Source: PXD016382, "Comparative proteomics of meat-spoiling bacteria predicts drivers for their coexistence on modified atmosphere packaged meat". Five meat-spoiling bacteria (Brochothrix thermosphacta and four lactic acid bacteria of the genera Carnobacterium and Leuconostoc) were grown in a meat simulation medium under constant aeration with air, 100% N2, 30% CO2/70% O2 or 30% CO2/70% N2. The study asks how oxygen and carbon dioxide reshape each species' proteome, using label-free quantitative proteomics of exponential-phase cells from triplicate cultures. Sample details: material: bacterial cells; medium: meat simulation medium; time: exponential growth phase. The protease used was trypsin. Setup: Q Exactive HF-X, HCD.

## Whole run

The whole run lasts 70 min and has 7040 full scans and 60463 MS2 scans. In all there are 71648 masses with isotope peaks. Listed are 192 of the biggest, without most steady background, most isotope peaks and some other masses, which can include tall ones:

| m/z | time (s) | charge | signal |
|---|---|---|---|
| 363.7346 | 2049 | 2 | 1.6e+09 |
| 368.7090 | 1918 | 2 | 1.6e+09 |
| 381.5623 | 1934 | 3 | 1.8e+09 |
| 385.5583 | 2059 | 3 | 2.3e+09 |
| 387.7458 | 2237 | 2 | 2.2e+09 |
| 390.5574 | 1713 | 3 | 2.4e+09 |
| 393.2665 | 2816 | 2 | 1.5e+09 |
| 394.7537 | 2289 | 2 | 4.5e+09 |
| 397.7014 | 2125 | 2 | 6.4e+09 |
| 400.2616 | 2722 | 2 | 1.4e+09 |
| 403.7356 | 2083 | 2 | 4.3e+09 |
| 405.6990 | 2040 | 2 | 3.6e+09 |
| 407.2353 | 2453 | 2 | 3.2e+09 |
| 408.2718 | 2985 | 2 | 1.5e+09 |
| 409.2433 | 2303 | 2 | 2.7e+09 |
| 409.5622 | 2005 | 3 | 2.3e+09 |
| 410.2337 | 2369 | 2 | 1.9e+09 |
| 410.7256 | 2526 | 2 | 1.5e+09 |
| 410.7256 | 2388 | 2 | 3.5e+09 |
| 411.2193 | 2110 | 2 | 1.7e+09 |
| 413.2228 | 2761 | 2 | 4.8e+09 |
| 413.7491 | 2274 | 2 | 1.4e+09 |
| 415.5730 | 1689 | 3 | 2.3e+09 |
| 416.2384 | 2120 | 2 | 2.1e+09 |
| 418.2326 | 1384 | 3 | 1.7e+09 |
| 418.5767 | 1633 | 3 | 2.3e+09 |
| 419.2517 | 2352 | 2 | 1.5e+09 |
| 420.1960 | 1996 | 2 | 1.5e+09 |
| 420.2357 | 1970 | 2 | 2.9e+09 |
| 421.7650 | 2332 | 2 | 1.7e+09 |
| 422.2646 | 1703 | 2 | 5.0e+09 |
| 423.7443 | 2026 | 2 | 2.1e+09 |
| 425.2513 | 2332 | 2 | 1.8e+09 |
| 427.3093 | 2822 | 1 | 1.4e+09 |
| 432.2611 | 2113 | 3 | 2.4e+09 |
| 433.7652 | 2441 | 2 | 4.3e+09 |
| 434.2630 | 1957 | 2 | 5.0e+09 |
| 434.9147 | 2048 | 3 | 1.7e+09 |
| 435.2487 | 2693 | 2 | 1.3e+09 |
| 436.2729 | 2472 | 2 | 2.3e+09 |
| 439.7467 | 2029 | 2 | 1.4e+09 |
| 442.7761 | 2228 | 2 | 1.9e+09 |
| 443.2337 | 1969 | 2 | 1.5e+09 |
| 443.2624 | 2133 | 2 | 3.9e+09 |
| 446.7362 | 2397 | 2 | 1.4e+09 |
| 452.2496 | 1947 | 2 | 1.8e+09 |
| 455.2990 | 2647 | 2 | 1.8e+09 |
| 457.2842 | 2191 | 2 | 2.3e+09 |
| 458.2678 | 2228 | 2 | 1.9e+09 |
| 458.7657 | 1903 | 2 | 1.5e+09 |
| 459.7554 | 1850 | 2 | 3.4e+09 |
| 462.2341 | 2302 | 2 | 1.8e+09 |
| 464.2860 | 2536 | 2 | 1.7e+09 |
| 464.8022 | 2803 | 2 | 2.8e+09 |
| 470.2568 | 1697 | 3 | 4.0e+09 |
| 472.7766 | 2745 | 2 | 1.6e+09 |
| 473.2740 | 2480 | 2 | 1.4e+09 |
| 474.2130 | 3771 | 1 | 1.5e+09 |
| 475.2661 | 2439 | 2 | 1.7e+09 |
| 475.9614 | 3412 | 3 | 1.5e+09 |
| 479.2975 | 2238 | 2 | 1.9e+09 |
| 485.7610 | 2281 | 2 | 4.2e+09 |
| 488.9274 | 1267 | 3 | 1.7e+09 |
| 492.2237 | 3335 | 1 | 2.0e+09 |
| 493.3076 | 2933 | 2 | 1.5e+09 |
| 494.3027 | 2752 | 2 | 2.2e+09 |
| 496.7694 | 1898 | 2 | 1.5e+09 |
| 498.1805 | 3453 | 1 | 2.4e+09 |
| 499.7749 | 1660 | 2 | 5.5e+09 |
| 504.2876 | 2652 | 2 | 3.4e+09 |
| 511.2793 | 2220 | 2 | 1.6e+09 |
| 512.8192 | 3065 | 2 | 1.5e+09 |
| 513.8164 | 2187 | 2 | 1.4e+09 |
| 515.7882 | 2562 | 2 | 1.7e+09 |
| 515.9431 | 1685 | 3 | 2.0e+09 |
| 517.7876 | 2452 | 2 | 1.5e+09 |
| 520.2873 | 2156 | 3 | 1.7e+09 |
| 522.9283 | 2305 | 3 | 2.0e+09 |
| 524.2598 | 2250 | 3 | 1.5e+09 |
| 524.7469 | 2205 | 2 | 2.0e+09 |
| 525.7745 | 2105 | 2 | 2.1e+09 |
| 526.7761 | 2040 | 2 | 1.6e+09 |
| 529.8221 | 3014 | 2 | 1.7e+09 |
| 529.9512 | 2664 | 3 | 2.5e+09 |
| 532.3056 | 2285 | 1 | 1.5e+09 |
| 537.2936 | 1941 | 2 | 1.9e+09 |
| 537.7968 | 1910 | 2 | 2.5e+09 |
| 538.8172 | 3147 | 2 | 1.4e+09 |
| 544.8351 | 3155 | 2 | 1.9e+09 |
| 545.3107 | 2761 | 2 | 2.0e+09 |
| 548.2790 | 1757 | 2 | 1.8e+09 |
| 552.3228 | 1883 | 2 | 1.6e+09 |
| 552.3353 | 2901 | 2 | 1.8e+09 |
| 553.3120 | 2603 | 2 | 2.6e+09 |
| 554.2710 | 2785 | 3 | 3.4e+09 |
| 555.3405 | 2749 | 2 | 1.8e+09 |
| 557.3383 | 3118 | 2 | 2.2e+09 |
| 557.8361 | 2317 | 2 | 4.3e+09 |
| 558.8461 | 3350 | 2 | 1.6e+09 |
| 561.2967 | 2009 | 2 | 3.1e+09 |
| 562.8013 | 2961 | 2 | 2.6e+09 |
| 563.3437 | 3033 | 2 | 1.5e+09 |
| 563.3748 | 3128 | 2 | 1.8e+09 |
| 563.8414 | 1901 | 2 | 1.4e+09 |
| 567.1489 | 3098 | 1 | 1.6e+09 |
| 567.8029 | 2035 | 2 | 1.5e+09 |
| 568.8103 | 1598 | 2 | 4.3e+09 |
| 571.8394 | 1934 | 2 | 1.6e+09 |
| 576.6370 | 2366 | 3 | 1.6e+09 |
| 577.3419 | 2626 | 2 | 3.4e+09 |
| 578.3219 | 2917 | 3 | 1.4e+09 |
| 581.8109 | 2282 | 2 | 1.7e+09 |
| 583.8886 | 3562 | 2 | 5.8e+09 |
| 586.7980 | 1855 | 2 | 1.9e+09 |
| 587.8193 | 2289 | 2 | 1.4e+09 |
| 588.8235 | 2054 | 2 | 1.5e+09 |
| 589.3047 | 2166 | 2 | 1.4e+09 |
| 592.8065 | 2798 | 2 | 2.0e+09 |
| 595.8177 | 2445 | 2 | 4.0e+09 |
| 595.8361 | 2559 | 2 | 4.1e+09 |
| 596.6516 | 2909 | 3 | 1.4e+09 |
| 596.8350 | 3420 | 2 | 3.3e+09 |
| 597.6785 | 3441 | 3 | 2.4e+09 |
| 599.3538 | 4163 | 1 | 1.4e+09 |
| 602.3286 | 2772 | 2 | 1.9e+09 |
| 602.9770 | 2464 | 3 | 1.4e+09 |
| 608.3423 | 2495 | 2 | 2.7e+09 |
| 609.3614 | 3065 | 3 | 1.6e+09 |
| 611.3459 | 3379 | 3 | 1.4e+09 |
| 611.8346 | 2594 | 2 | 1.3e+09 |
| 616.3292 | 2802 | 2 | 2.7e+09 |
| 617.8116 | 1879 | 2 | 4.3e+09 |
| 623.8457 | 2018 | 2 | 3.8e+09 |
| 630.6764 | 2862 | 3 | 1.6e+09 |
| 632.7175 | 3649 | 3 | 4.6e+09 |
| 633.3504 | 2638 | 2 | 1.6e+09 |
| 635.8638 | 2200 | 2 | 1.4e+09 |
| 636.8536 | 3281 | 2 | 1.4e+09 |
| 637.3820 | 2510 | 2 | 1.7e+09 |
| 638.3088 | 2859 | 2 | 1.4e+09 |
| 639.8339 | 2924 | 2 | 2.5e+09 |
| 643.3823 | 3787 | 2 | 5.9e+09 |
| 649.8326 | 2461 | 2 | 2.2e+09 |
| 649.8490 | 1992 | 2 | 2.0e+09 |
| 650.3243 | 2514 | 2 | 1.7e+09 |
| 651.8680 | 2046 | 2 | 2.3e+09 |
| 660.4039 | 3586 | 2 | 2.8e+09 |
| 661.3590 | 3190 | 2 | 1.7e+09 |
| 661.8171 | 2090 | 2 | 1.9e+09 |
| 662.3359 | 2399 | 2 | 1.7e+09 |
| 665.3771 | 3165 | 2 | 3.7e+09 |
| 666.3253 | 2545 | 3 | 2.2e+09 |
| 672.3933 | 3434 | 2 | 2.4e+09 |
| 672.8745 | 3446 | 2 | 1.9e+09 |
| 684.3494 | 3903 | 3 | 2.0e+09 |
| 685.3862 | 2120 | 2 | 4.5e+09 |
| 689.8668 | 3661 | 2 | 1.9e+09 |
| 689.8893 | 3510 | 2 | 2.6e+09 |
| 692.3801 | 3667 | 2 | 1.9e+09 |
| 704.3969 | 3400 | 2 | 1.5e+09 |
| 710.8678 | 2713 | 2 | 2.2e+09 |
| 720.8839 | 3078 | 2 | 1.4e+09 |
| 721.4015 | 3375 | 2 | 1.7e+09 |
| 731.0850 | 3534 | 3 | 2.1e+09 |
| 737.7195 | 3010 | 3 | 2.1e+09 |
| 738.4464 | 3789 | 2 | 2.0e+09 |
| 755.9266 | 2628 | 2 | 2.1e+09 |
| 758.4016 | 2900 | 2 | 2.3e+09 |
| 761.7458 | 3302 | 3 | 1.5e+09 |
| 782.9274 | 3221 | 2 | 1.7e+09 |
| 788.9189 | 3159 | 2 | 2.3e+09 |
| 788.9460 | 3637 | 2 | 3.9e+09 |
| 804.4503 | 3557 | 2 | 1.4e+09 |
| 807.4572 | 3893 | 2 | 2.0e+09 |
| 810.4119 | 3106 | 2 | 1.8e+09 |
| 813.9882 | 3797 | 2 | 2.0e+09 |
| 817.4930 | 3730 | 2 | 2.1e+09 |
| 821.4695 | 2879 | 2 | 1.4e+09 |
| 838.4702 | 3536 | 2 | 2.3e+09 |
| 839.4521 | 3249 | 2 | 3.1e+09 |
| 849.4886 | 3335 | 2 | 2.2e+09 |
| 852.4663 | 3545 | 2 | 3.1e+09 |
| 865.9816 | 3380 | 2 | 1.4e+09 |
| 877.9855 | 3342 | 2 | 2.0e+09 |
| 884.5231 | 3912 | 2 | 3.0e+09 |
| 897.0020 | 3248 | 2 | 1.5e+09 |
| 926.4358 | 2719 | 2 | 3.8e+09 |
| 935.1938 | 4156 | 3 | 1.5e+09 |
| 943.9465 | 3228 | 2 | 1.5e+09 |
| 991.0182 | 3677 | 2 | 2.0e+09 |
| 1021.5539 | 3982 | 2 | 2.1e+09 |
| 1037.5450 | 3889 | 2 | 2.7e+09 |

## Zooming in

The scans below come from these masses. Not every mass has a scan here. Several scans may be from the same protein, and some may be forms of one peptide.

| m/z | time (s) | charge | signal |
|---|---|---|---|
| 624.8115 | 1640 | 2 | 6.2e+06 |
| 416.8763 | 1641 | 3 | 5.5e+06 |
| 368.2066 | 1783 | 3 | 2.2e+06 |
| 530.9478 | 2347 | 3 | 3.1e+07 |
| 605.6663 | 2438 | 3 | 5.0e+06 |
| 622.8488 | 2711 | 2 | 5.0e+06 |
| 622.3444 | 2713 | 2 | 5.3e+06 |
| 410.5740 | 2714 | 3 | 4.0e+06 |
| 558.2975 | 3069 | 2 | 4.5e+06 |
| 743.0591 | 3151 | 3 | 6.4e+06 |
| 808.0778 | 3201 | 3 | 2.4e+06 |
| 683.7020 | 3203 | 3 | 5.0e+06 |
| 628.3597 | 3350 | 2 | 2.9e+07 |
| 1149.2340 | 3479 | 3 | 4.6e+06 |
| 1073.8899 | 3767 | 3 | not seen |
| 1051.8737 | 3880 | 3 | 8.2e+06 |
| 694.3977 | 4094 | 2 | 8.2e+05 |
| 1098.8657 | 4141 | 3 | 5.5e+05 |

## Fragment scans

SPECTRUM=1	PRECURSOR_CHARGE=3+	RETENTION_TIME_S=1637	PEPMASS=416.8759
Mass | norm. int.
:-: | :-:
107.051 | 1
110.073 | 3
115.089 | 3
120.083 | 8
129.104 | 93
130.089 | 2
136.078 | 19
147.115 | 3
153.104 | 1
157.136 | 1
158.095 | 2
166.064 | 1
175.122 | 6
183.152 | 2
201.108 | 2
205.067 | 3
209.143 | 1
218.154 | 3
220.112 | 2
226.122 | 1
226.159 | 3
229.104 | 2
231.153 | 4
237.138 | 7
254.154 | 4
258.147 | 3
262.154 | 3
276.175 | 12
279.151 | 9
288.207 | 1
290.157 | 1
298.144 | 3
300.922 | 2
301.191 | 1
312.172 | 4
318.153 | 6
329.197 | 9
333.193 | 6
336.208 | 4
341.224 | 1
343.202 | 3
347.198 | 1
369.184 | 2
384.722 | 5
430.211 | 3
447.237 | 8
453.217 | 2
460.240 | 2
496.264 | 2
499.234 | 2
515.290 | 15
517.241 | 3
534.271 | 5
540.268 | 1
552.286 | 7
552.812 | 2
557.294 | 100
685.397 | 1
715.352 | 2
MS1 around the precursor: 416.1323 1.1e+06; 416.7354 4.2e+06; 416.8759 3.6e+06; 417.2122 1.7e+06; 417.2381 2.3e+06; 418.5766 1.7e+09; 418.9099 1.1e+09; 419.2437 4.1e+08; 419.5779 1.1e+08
Peptide candidates:
1) VHVTDYSNASR, probability 99%
Fragment annotation: 110.073: imm(H); 136.078: imm(Y); 158.095: y1-NH3; 175.122: y1; 209.143: a2; 237.138: b2; 262.154: y2; 333.193: y3; 336.208: b3; 430.211: y4-NH3; 447.237: y4; 517.241: y5-NH3; 534.271: y5; 552.286: b5; 715.352: b6

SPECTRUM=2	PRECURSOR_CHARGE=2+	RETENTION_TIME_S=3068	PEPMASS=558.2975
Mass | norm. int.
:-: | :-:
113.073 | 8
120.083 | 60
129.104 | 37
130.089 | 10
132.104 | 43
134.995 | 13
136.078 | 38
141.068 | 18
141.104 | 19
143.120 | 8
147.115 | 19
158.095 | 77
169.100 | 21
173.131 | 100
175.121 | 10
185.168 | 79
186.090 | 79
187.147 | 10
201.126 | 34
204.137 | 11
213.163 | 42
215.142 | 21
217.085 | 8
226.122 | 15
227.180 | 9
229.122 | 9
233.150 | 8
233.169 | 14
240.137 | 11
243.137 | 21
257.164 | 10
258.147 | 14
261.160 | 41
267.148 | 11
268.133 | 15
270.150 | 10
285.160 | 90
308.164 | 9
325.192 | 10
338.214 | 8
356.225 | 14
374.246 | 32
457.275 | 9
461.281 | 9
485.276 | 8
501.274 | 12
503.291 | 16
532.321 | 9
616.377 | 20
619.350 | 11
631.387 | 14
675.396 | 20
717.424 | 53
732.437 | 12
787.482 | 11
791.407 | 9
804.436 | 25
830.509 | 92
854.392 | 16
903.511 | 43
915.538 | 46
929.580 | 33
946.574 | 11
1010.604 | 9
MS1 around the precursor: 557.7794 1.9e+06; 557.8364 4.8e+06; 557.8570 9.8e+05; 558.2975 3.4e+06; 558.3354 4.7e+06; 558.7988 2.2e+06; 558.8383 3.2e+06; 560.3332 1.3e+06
Peptide candidates:
1) NPLKWEDTL, probability 90%
Fragment annotation: 132.104: y1; 215.142: y2-H2O; 233.150: y2; 308.164: b3-NH3; 325.192: b3; 501.274: y8++; 791.407: y6
Probable co-eluting peptide: NAVLTLELGGK (2+), giving 147.115: y1; 186.090: b2; 204.137: y2; 261.160: y3; 285.160: b3; 374.246: y4; 503.291: y5; 616.377: y6; 717.424: y7; 830.509: y8; 929.580: y9

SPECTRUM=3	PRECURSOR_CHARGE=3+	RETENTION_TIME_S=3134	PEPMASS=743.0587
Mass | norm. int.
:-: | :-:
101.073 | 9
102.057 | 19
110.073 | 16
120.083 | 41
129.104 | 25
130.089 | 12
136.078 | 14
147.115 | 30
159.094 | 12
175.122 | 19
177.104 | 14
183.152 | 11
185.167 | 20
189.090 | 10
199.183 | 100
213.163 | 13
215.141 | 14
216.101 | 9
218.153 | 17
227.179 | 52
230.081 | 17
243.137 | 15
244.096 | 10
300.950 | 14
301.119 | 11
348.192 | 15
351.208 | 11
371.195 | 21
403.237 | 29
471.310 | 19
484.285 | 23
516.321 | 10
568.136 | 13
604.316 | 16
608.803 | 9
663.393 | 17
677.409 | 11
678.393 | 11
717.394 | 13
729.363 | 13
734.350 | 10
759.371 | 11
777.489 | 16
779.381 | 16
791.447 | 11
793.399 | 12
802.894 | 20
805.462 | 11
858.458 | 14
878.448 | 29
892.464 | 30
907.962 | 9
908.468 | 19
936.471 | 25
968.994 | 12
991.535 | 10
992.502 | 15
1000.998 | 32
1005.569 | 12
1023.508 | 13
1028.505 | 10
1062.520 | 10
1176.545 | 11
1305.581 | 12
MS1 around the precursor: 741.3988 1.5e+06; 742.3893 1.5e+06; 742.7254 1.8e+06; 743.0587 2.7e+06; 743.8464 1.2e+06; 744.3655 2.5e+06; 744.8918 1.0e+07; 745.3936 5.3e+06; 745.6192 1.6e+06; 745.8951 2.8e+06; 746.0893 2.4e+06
Peptide candidates:
1) LLEGPISLVEGM[Oxidation]ENEEPAKR, probability 90%
Fragment annotation: 102.057: imm(E); 175.122: y1; 199.183: a2; 227.179: b2; 471.310: y4; 759.371: y13++; 802.894: y14++; 907.962: y16++; 908.468: y16++ isotope; 936.471: y17++; 968.994: y18-CH4SO++; 1000.998: y18++; 1176.545: y10; 1305.581: y11

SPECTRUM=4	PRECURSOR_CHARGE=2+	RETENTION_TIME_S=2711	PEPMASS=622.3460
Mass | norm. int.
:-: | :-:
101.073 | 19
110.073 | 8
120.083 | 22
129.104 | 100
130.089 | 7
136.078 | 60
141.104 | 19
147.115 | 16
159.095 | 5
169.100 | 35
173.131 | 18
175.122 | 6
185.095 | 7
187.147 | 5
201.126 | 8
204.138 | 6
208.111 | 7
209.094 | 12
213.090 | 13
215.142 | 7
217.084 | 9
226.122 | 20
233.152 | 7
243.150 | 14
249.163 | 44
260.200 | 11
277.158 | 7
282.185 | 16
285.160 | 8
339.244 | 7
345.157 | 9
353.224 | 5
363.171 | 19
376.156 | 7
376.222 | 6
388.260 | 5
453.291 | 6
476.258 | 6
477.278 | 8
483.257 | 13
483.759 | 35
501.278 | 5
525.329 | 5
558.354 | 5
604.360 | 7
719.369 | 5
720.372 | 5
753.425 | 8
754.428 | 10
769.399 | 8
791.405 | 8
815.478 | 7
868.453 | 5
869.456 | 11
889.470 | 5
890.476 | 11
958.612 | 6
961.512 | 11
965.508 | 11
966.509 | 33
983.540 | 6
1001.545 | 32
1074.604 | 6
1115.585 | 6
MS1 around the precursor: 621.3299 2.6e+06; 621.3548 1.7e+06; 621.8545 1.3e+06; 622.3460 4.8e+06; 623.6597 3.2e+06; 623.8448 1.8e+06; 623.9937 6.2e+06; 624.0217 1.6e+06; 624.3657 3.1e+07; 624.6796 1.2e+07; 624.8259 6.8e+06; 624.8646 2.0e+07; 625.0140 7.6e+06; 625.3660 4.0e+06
Relative to scan 2, the neutral mass is about 128.10 Da heavier. The peaks in common include scan 2's y2, y6 and y8++. Moved by the same mass: scan 2's b3 to 453.291 (b4 here).
Peptide candidates:
1) KNPLKWEDTL, probability 90%
Fragment annotation: 159.095: imm(W); 215.142: y2-H2O; 226.122: b2-NH3; 233.152: y2; 243.150: b2; 282.185: b5-H2O++; 453.291: b4; 501.278: y8++; 791.405: y6; 983.540: y8-H2O; 1001.545: y8; 1115.585: y9

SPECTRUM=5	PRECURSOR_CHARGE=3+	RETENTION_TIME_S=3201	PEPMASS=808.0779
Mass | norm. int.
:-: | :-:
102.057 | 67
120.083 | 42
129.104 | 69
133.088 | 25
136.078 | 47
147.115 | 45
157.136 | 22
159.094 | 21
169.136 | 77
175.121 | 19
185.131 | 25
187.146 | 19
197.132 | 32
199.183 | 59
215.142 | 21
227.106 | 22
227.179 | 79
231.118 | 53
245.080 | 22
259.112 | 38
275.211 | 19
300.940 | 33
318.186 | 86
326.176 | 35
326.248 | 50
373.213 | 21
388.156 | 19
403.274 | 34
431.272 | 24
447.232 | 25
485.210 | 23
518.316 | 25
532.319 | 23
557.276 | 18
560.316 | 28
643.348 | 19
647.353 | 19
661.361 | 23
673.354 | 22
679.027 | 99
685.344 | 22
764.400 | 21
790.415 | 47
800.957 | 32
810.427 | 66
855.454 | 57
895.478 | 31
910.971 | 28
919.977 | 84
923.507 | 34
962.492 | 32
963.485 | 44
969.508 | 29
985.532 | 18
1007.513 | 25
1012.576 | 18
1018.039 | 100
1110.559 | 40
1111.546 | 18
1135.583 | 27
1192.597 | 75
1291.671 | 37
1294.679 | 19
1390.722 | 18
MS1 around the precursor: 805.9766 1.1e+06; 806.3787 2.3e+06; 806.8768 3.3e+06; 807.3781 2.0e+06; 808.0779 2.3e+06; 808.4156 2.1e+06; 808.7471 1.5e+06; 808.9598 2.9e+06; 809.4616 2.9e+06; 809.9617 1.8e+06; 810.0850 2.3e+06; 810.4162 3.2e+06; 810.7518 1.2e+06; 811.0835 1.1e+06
Peptide candidates:
1) [Gln->pyro-Glu]-QFEPVEGTEKEELLYEGWKK, probability 99%
Fragment annotation: 102.057: imm(E); 120.083: imm(F); 129.104: y1-H2O; 136.078: imm(Y); 147.115: y1; 159.094: imm(W); 231.118: a2; 259.112: b2; 275.211: y2; 326.176: int(EPV); 388.156: b3; 485.210: b4; 518.316: y4; 679.027: y17+++; 810.427: y6; 855.454: y14++; 910.971: y15-H2O++; 919.977: y15++; 923.507: y7; 969.508: y16++; 1018.039: y17++; 1294.679: y10
Probable co-eluting peptide: LIVVGGAGSLYVDPEK (2+), giving 227.179: b2; 326.248: b3; 373.213: y3; 1007.513: y9; 1135.583: y11; 1192.597: y12; 1291.671: y13

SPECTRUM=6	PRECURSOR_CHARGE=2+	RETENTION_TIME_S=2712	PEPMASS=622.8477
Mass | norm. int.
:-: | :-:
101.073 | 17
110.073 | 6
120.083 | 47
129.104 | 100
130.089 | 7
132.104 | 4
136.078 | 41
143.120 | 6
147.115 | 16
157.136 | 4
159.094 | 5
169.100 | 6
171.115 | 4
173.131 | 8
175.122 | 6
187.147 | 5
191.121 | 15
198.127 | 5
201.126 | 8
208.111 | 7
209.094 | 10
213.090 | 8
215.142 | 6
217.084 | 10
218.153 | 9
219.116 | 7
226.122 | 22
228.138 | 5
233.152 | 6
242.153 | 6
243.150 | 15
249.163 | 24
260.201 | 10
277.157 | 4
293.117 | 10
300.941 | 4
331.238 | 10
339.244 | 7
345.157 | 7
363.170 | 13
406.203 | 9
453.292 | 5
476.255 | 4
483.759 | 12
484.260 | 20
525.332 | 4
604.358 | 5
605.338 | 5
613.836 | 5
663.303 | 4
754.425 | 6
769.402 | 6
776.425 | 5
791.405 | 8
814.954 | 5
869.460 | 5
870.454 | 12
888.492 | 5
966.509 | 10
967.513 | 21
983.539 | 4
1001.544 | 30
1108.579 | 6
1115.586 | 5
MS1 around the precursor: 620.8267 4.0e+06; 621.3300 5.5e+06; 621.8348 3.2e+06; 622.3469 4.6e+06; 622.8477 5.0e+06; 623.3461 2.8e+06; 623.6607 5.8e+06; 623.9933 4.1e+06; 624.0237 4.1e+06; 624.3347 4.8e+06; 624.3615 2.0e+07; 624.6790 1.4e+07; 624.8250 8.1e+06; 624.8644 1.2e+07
Peptide candidates:
1) KNPLKWEDTL at M+1, probability 99%
Fragment annotation: 132.104: y1; 159.094: imm(W); 215.142: y2-H2O; 226.122: b2-NH3; 233.152: y2; 243.150: b2; 453.292: b4; 613.836: prec-NH3++; 663.303: y5; 791.405: y6; 983.539: y8-H2O; 1001.544: y8; 1115.586: y9

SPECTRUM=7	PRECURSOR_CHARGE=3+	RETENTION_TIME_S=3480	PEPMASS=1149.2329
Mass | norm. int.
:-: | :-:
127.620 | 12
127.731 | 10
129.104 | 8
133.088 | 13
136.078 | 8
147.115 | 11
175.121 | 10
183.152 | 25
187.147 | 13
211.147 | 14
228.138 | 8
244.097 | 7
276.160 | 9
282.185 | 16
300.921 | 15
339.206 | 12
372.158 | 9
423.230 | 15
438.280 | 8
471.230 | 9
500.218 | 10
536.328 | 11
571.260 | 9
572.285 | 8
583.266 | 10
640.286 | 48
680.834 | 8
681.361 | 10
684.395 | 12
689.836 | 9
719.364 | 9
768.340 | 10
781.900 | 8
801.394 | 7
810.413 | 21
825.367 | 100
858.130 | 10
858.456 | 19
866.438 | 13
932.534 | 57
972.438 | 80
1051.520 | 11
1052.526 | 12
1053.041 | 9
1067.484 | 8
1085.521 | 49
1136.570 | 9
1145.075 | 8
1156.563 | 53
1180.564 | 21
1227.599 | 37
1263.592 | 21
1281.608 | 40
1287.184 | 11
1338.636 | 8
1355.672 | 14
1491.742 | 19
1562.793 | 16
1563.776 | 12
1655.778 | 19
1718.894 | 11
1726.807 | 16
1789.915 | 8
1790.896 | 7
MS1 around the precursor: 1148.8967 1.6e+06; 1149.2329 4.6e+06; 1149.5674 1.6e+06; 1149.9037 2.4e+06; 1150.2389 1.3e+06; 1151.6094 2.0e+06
Peptide candidates:
1) TIGYHFFGQETPIAGVAGDQQAALFGQGC[Carbamidomethyl]FEK at M+1, probability 99%
Fragment annotation: 129.104: y1-H2O; 136.078: imm(Y); 147.115: y1; 183.152: int(PI-CO); 187.147: a2; 211.147: int(PI); 228.138: int(AGV); 244.097: int(DQ); 276.160: y2; 282.185: int(PIA); 339.206: int(PIAG); 372.158: int(DQQ); 423.230: y3; 438.280: int(PIAGV); 572.285: b5; 583.266: y4; 640.286: y5; 680.834: b12-H2O++; 689.836: b12++; 719.364: b6; 768.340: y6; 781.900: b14++; 801.394: b15-H2O++; 810.413: b15++; 825.367: y7; 866.438: b7; 972.438: y8; 1051.520: b9; 1052.526: b9 isotope; 1085.521: y9; 1136.570: b22-NH3++; 1145.075: b22++; 1156.563: y10; 1180.564: b10; 1227.599: y11; 1263.592: b11-H2O; 1281.608: b11; 1338.636: y12-NH3; 1355.672: y12; 1491.742: b13; 1562.793: b14; 1655.778: y15; 1718.894: b16; 1726.807: y16; 1789.915: b17

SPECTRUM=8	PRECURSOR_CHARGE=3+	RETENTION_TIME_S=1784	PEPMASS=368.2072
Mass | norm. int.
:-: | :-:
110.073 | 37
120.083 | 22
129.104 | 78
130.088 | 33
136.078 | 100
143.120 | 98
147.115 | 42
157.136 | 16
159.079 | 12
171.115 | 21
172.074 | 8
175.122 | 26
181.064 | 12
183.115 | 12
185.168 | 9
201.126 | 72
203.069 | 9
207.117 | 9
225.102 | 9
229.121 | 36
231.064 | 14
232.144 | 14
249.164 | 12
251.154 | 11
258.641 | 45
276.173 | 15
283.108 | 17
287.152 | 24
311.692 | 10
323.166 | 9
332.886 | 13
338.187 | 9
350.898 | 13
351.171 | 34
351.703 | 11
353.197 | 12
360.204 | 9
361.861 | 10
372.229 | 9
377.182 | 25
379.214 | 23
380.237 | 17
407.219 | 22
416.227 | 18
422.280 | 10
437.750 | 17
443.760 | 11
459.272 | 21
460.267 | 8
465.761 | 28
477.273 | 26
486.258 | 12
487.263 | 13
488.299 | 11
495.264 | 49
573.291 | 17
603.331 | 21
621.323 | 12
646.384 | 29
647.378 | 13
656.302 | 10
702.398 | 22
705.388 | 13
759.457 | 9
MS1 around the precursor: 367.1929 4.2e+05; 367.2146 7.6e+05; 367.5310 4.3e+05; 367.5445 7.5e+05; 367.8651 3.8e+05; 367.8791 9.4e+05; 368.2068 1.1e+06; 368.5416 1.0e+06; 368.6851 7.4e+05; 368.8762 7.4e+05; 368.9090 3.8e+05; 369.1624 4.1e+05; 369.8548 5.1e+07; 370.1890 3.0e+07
Peptide candidates:
1) TVDIAMTVPR, probability 80%
Fragment annotation: 175.122: y1; 183.115: b2-H2O; 201.126: b2; 603.331: y5

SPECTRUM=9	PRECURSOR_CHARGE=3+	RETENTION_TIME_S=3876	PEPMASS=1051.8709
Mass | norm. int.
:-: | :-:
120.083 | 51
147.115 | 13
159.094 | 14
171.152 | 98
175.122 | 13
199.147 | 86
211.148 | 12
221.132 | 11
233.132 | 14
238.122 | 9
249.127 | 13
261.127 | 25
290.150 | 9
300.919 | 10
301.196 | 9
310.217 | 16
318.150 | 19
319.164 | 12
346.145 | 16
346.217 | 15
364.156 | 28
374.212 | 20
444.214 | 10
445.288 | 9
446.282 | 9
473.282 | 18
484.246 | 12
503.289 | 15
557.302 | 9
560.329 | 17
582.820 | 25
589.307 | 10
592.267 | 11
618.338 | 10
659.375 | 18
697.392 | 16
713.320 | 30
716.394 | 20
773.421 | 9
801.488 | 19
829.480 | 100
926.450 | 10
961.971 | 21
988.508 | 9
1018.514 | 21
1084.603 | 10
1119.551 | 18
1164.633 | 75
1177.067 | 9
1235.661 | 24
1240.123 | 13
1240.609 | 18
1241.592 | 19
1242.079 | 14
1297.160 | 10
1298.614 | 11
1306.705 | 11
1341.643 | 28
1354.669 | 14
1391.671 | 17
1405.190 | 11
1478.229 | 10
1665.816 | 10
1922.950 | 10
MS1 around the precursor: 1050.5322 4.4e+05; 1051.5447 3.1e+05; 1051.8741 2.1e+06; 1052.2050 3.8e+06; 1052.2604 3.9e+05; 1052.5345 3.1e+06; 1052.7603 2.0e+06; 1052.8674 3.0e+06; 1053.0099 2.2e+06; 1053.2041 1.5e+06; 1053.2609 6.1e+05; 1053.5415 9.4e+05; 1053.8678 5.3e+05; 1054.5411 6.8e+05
Peptide candidates:
1) VVFTDLDNTLIAWDDEAAPEQLHNWIK, probability 90%
Fragment annotation: 120.083: imm(F); 147.115: y1; 159.094: imm(W); 171.152: a2; 199.147: b2; 221.132: int(FT-CO); 249.127: int(FT); 346.145: int(FTD-H2O); 346.217: b3; 364.156: int(FTD); 444.214: int(LDNT); 446.282: y3; 560.329: y4; 582.820: y9++; 618.338: y10++; 697.392: y5; 926.450: y15++; 961.971: y16++; 1018.514: y17++; 1164.633: y9; 1235.661: y10; 1240.123: y21++; 1306.705: y11; 1354.669: b24++; 1478.229: y25++; 1665.816: y14; 1922.950: y16

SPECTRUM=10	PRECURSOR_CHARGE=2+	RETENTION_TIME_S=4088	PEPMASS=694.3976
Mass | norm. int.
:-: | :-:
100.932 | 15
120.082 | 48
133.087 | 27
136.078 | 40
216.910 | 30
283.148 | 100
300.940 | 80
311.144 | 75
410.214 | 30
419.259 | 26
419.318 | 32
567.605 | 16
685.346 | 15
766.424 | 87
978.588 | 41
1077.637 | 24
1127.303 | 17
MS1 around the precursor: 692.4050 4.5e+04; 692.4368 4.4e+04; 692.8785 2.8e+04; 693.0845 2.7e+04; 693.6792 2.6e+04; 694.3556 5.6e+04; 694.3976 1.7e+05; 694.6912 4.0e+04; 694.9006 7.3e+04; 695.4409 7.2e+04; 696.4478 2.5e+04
Peptide candidates:
1) YFVIVPFFEVK, probability 90%
Fragment annotation: 120.082: imm(F); 136.078: imm(Y); 283.148: a2; 311.144: b2; 410.214: b3; 766.424: y6; 1077.637: y9

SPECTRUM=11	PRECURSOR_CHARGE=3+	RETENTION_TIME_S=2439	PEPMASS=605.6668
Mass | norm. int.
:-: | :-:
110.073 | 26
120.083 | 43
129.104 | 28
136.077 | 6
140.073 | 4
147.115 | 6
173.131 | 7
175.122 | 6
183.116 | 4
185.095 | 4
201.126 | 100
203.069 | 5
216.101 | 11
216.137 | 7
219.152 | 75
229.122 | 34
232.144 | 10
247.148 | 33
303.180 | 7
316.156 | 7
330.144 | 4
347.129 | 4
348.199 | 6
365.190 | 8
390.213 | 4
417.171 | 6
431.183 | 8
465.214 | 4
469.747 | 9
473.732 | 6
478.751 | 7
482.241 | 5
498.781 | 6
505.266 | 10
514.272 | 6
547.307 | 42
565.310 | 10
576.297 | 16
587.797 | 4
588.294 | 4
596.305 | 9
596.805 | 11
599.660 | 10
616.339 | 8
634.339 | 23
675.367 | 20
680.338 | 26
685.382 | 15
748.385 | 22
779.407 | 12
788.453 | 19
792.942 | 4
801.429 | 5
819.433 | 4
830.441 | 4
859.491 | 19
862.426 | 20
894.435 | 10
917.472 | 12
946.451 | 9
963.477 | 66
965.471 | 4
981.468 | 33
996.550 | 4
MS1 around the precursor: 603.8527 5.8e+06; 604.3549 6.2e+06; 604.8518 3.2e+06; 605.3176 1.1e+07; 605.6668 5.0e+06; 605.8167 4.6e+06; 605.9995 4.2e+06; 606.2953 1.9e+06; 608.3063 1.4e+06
Peptide candidates:
1) ETSKPIYHAIVWQSR, probability 99%
Fragment annotation: 110.073: imm(H); 136.077: imm(Y); 175.122: y1; 390.213: y3; 469.747: b8-H2O++; 478.751: b8++; 498.781: y8++; 505.266: b9-H2O++; 514.272: b9++; 576.297: y4; 599.660: prec-H2O+++; 675.367: y5; 685.382: y11++; 788.453: y6; 792.942: y13++; 801.429: b7-H2O; 819.433: b7; 859.491: y7; 996.550: y8
Probable co-eluting peptide: DLSDVDSIM[Oxidation]AK (2+), giving 147.115: y1; 229.122: b2; 316.156: b3; 365.190: y3; 431.183: b4; 565.310: y5; 680.338: y6; 779.407: y7; 894.435: y8; 981.468: y9

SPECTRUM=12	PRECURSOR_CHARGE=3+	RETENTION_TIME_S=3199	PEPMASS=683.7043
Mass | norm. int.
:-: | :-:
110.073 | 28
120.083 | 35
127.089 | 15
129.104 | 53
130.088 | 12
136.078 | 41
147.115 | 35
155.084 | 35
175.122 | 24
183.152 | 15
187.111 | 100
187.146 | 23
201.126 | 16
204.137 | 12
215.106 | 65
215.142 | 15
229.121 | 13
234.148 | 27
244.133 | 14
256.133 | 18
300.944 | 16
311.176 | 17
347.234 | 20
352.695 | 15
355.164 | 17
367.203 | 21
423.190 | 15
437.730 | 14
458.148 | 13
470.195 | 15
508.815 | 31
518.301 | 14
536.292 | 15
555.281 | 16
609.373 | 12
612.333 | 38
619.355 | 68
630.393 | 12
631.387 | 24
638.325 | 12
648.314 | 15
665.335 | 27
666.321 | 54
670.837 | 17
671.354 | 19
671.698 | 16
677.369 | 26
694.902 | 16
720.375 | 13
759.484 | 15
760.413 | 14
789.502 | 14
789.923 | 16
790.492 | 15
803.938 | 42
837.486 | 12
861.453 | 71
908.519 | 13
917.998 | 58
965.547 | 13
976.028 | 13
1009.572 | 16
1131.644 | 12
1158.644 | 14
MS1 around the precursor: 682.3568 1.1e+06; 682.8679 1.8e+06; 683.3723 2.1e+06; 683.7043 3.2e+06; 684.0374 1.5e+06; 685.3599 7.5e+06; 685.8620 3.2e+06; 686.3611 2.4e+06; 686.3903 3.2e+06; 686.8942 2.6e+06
Peptide candidates:
1) DVIDSMEKDSGIKLETLR, probability 90%
Fragment annotation: 175.122: y1; 187.111: a2; 215.106: b2; 508.815: y9++; 518.301: y4; 612.333: y16+++; 631.387: y5; 694.902: y12++; 759.484: y6; 803.938: y14++; 861.453: y15++; 917.998: y16++; 1131.644: y10

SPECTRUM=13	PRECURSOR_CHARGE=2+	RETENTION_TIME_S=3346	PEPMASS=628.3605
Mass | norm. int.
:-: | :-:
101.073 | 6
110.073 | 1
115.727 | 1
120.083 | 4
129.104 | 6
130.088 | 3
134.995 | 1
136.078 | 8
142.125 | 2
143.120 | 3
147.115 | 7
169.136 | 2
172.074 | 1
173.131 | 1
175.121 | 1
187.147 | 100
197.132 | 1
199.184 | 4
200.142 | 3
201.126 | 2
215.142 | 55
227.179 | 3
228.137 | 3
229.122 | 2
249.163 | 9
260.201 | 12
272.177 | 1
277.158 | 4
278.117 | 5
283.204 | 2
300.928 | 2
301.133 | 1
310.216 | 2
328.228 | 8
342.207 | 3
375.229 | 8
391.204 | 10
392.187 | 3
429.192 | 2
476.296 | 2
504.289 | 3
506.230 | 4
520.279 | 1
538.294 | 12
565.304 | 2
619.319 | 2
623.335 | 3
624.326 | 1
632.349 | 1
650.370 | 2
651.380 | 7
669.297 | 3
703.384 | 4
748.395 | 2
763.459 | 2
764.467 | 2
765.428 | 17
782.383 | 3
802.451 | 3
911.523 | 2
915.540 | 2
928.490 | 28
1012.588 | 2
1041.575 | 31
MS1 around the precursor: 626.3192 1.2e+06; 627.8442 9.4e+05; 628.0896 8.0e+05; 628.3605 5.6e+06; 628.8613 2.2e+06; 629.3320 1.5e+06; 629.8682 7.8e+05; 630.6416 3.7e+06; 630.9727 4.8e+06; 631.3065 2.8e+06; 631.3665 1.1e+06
Peptide candidates:
1) TLLYNIYDLK, probability 99%
Fragment annotation: 129.104: y1-H2O; 130.088: y1-NH3; 136.078: imm(Y); 147.115: y1; 187.147: a2; 197.132: b2-H2O; 199.184: int(LL-CO); 200.142: int(NI-CO); 201.126: int(DL-CO); 215.142: b2; 227.179: int(LL); 228.137: int(NI); 229.122: int(DL); 249.163: int(LY-CO); 260.201: y2; 277.158: int(LY); 278.117: int(YN); 310.216: b3-H2O; 328.228: b3; 375.229: y3; 391.204: int(LYN); 392.187: int(IYD); 504.289: int(LLYN); 506.230: int(NIYD); 520.279: y4-H2O; 538.294: y4; 651.380: y5; 748.395: y6-NH3; 765.428: y6; 928.490: y7; 1041.575: y8

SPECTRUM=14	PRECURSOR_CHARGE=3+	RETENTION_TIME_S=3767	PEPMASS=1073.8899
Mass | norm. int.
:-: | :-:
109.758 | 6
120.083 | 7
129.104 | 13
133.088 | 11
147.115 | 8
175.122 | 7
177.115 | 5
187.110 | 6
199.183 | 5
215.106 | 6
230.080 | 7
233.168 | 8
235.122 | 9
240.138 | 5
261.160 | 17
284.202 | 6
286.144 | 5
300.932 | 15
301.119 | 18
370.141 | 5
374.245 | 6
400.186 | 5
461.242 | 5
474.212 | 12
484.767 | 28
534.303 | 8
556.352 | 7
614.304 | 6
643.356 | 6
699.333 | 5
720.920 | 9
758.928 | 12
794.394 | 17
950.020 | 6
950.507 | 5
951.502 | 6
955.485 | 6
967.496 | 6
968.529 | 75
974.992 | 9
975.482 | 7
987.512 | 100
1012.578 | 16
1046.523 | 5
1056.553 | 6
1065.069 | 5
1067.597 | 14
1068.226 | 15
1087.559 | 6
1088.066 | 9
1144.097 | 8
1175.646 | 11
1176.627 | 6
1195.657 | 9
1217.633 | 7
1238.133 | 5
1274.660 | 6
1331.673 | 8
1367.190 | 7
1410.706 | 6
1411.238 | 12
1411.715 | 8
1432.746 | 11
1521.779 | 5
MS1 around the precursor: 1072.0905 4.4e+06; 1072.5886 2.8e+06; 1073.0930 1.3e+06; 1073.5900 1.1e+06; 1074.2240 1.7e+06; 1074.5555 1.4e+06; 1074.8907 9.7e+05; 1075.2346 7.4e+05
Peptide candidates:
1) VDGGASANNFLM[Oxidation]QFQSDLLQVPVERPENK, probability 90%
Fragment annotation: 120.083: imm(F); 129.104: y1-H2O; 147.115: y1; 187.110: a2; 215.106: b2; 230.080: int(DGG); 235.122: y4-H2O++; 261.160: y2; 301.119: int(DGGA); 400.186: b5; 484.767: y8++; 534.303: y9++; 643.356: y5; 950.020: y16++; 950.507: y8-H2O; 951.502: y8-NH3; 968.529: y8; 1046.523: b11; 1067.597: y9; 1087.559: y18++; 1088.066: y18++ isotope; 1144.097: y19++; 1195.657: y10; 1217.633: y20++; 1274.660: y21++; 1331.673: y22++; 1367.190: b25++; 1410.706: y24++

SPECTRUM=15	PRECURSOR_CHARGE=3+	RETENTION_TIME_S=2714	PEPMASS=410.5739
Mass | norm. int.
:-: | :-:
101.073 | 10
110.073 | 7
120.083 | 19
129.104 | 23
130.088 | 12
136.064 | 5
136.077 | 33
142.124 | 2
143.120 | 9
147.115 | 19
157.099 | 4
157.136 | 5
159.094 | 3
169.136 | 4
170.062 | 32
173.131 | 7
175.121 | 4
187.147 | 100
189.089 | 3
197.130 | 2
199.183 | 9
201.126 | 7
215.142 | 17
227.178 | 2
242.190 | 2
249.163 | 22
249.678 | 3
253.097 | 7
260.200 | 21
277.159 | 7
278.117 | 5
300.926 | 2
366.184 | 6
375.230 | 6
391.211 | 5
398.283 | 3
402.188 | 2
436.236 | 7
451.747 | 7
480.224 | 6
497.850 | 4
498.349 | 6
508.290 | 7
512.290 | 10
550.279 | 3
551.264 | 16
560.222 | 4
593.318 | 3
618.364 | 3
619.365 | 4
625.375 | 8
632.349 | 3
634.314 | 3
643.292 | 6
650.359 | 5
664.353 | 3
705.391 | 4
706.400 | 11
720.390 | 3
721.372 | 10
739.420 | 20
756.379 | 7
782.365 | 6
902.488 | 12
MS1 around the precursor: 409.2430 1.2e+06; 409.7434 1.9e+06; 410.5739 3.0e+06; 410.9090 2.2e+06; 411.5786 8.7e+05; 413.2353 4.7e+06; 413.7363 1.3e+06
Peptide candidates:
1) TLLYNIHDLK, probability 99%
Fragment annotation: 110.073: imm(H); 129.104: y1-H2O; 130.088: y1-NH3; 136.077: imm(Y); 147.115: y1; 187.147: a2; 197.130: b2-H2O; 199.183: int(LL-CO); 215.142: b2; 227.178: int(LL); 242.190: y2-H2O; 249.163: int(LY-CO); 253.097: int(HD); 260.200: y2; 277.159: int(LY); 278.117: int(YN); 366.184: int(IHD); 375.230: y3; 451.747: y7++; 480.224: int(NIHD); 508.290: y8++; 512.290: y4; 625.375: y5; 739.420: y6; 902.488: y7

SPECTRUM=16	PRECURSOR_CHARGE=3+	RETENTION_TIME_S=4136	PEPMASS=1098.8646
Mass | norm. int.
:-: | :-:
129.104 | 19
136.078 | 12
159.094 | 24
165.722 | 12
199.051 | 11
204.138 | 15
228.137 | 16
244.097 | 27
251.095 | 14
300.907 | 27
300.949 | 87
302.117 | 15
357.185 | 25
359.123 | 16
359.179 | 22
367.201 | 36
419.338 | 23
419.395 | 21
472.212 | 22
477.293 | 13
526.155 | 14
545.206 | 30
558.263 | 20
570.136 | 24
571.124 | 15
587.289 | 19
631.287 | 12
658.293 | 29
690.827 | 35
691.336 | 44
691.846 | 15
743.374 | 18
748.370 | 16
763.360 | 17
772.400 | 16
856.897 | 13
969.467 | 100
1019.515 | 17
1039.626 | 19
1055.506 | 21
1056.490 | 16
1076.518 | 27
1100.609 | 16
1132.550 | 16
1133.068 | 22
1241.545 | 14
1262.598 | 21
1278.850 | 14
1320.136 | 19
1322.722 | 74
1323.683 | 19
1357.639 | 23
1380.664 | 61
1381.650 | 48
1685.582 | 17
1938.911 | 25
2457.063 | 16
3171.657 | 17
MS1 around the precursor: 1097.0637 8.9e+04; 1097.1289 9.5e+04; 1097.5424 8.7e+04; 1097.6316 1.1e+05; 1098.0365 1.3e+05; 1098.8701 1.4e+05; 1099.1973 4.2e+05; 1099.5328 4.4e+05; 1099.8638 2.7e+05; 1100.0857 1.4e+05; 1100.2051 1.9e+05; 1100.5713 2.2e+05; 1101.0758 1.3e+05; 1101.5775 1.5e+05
Peptide candidates:
1) WDNELLEMLNVPESMLPEVHDSSYVYGK, probability 90%
Fragment annotation: 129.104: y1-H2O; 136.078: imm(Y); 159.094: imm(W); 204.138: y2; 302.117: b2; 359.123: int(DNE); 359.179: int(MLN); 367.201: y3; 472.212: int(DNEL); 545.206: b4; 558.263: int(PESML); 658.293: b5; 690.827: y12++; 969.467: y17++; 1055.506: y9; 1132.550: y20++; 1241.545: b10-NH3; 1262.598: y22++; 1357.639: b11; 1380.664: y12

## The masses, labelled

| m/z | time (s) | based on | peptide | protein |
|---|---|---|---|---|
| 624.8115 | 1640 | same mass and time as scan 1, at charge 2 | VHVTDYSNASR | a variant or close relative of glpK |
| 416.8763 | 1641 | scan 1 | VHVTDYSNASR | a variant or close relative of glpK |
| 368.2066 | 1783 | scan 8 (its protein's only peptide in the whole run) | TVDIAMTVPR (uncertain) | menD, if the peptide is right (rests on one peptide) |
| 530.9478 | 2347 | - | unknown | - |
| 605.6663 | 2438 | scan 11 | ETSKPIYHAIVWQSR | glpK |
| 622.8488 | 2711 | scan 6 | KNPLKWEDTL at M+1 | yqeG |
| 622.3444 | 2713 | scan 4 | KNPLKWEDTL | yqeG |
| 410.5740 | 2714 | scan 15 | TLLYNIHDLK | a variant or close relative of glpK |
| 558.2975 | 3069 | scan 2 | NPLKWEDTL | yqeG |
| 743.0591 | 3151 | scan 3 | LLEGPISLVEGM[Oxidation]ENEEPAKR | cymR |
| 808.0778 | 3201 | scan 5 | [Gln->pyro-Glu]-QFEPVEGTEKEELLYEGWKK | glpK |
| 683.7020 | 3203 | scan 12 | DVIDSMEKDSGIKLETLR | glpK |
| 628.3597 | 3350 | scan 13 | TLLYNIYDLK | glpK |
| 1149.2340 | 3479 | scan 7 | TIGYHFFGQETPIAGVAGDQQAALFGQGC[Carbamidomethyl]FEK at M+1 | glpK |
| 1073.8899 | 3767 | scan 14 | VDGGASANNFLM[Oxidation]QFQSDLLQVPVERPENK | glpK |
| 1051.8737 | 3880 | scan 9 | VVFTDLDNTLIAWDDEAAPEQLHNWIK | yqeG |
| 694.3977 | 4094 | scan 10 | YFVIVPFFEVK | yhaJ |
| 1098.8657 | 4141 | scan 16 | WDNELLEMLNVPESMLPEVHDSSYVYGK | glpK |

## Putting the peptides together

- Scans 1, 5, 7, 11, 12, 13, 14, 15 and 16: 9 peptides of Glycerol kinase (glpK, A0A1D2L3N7) or of its close relatives.
- Scans 2, 4, 6 and 9: 3 peptides of Putative phosphatase (yqeG, A0A2X0S1L9). These scans cover residues 29-55 and 164-173 of its 173 residues.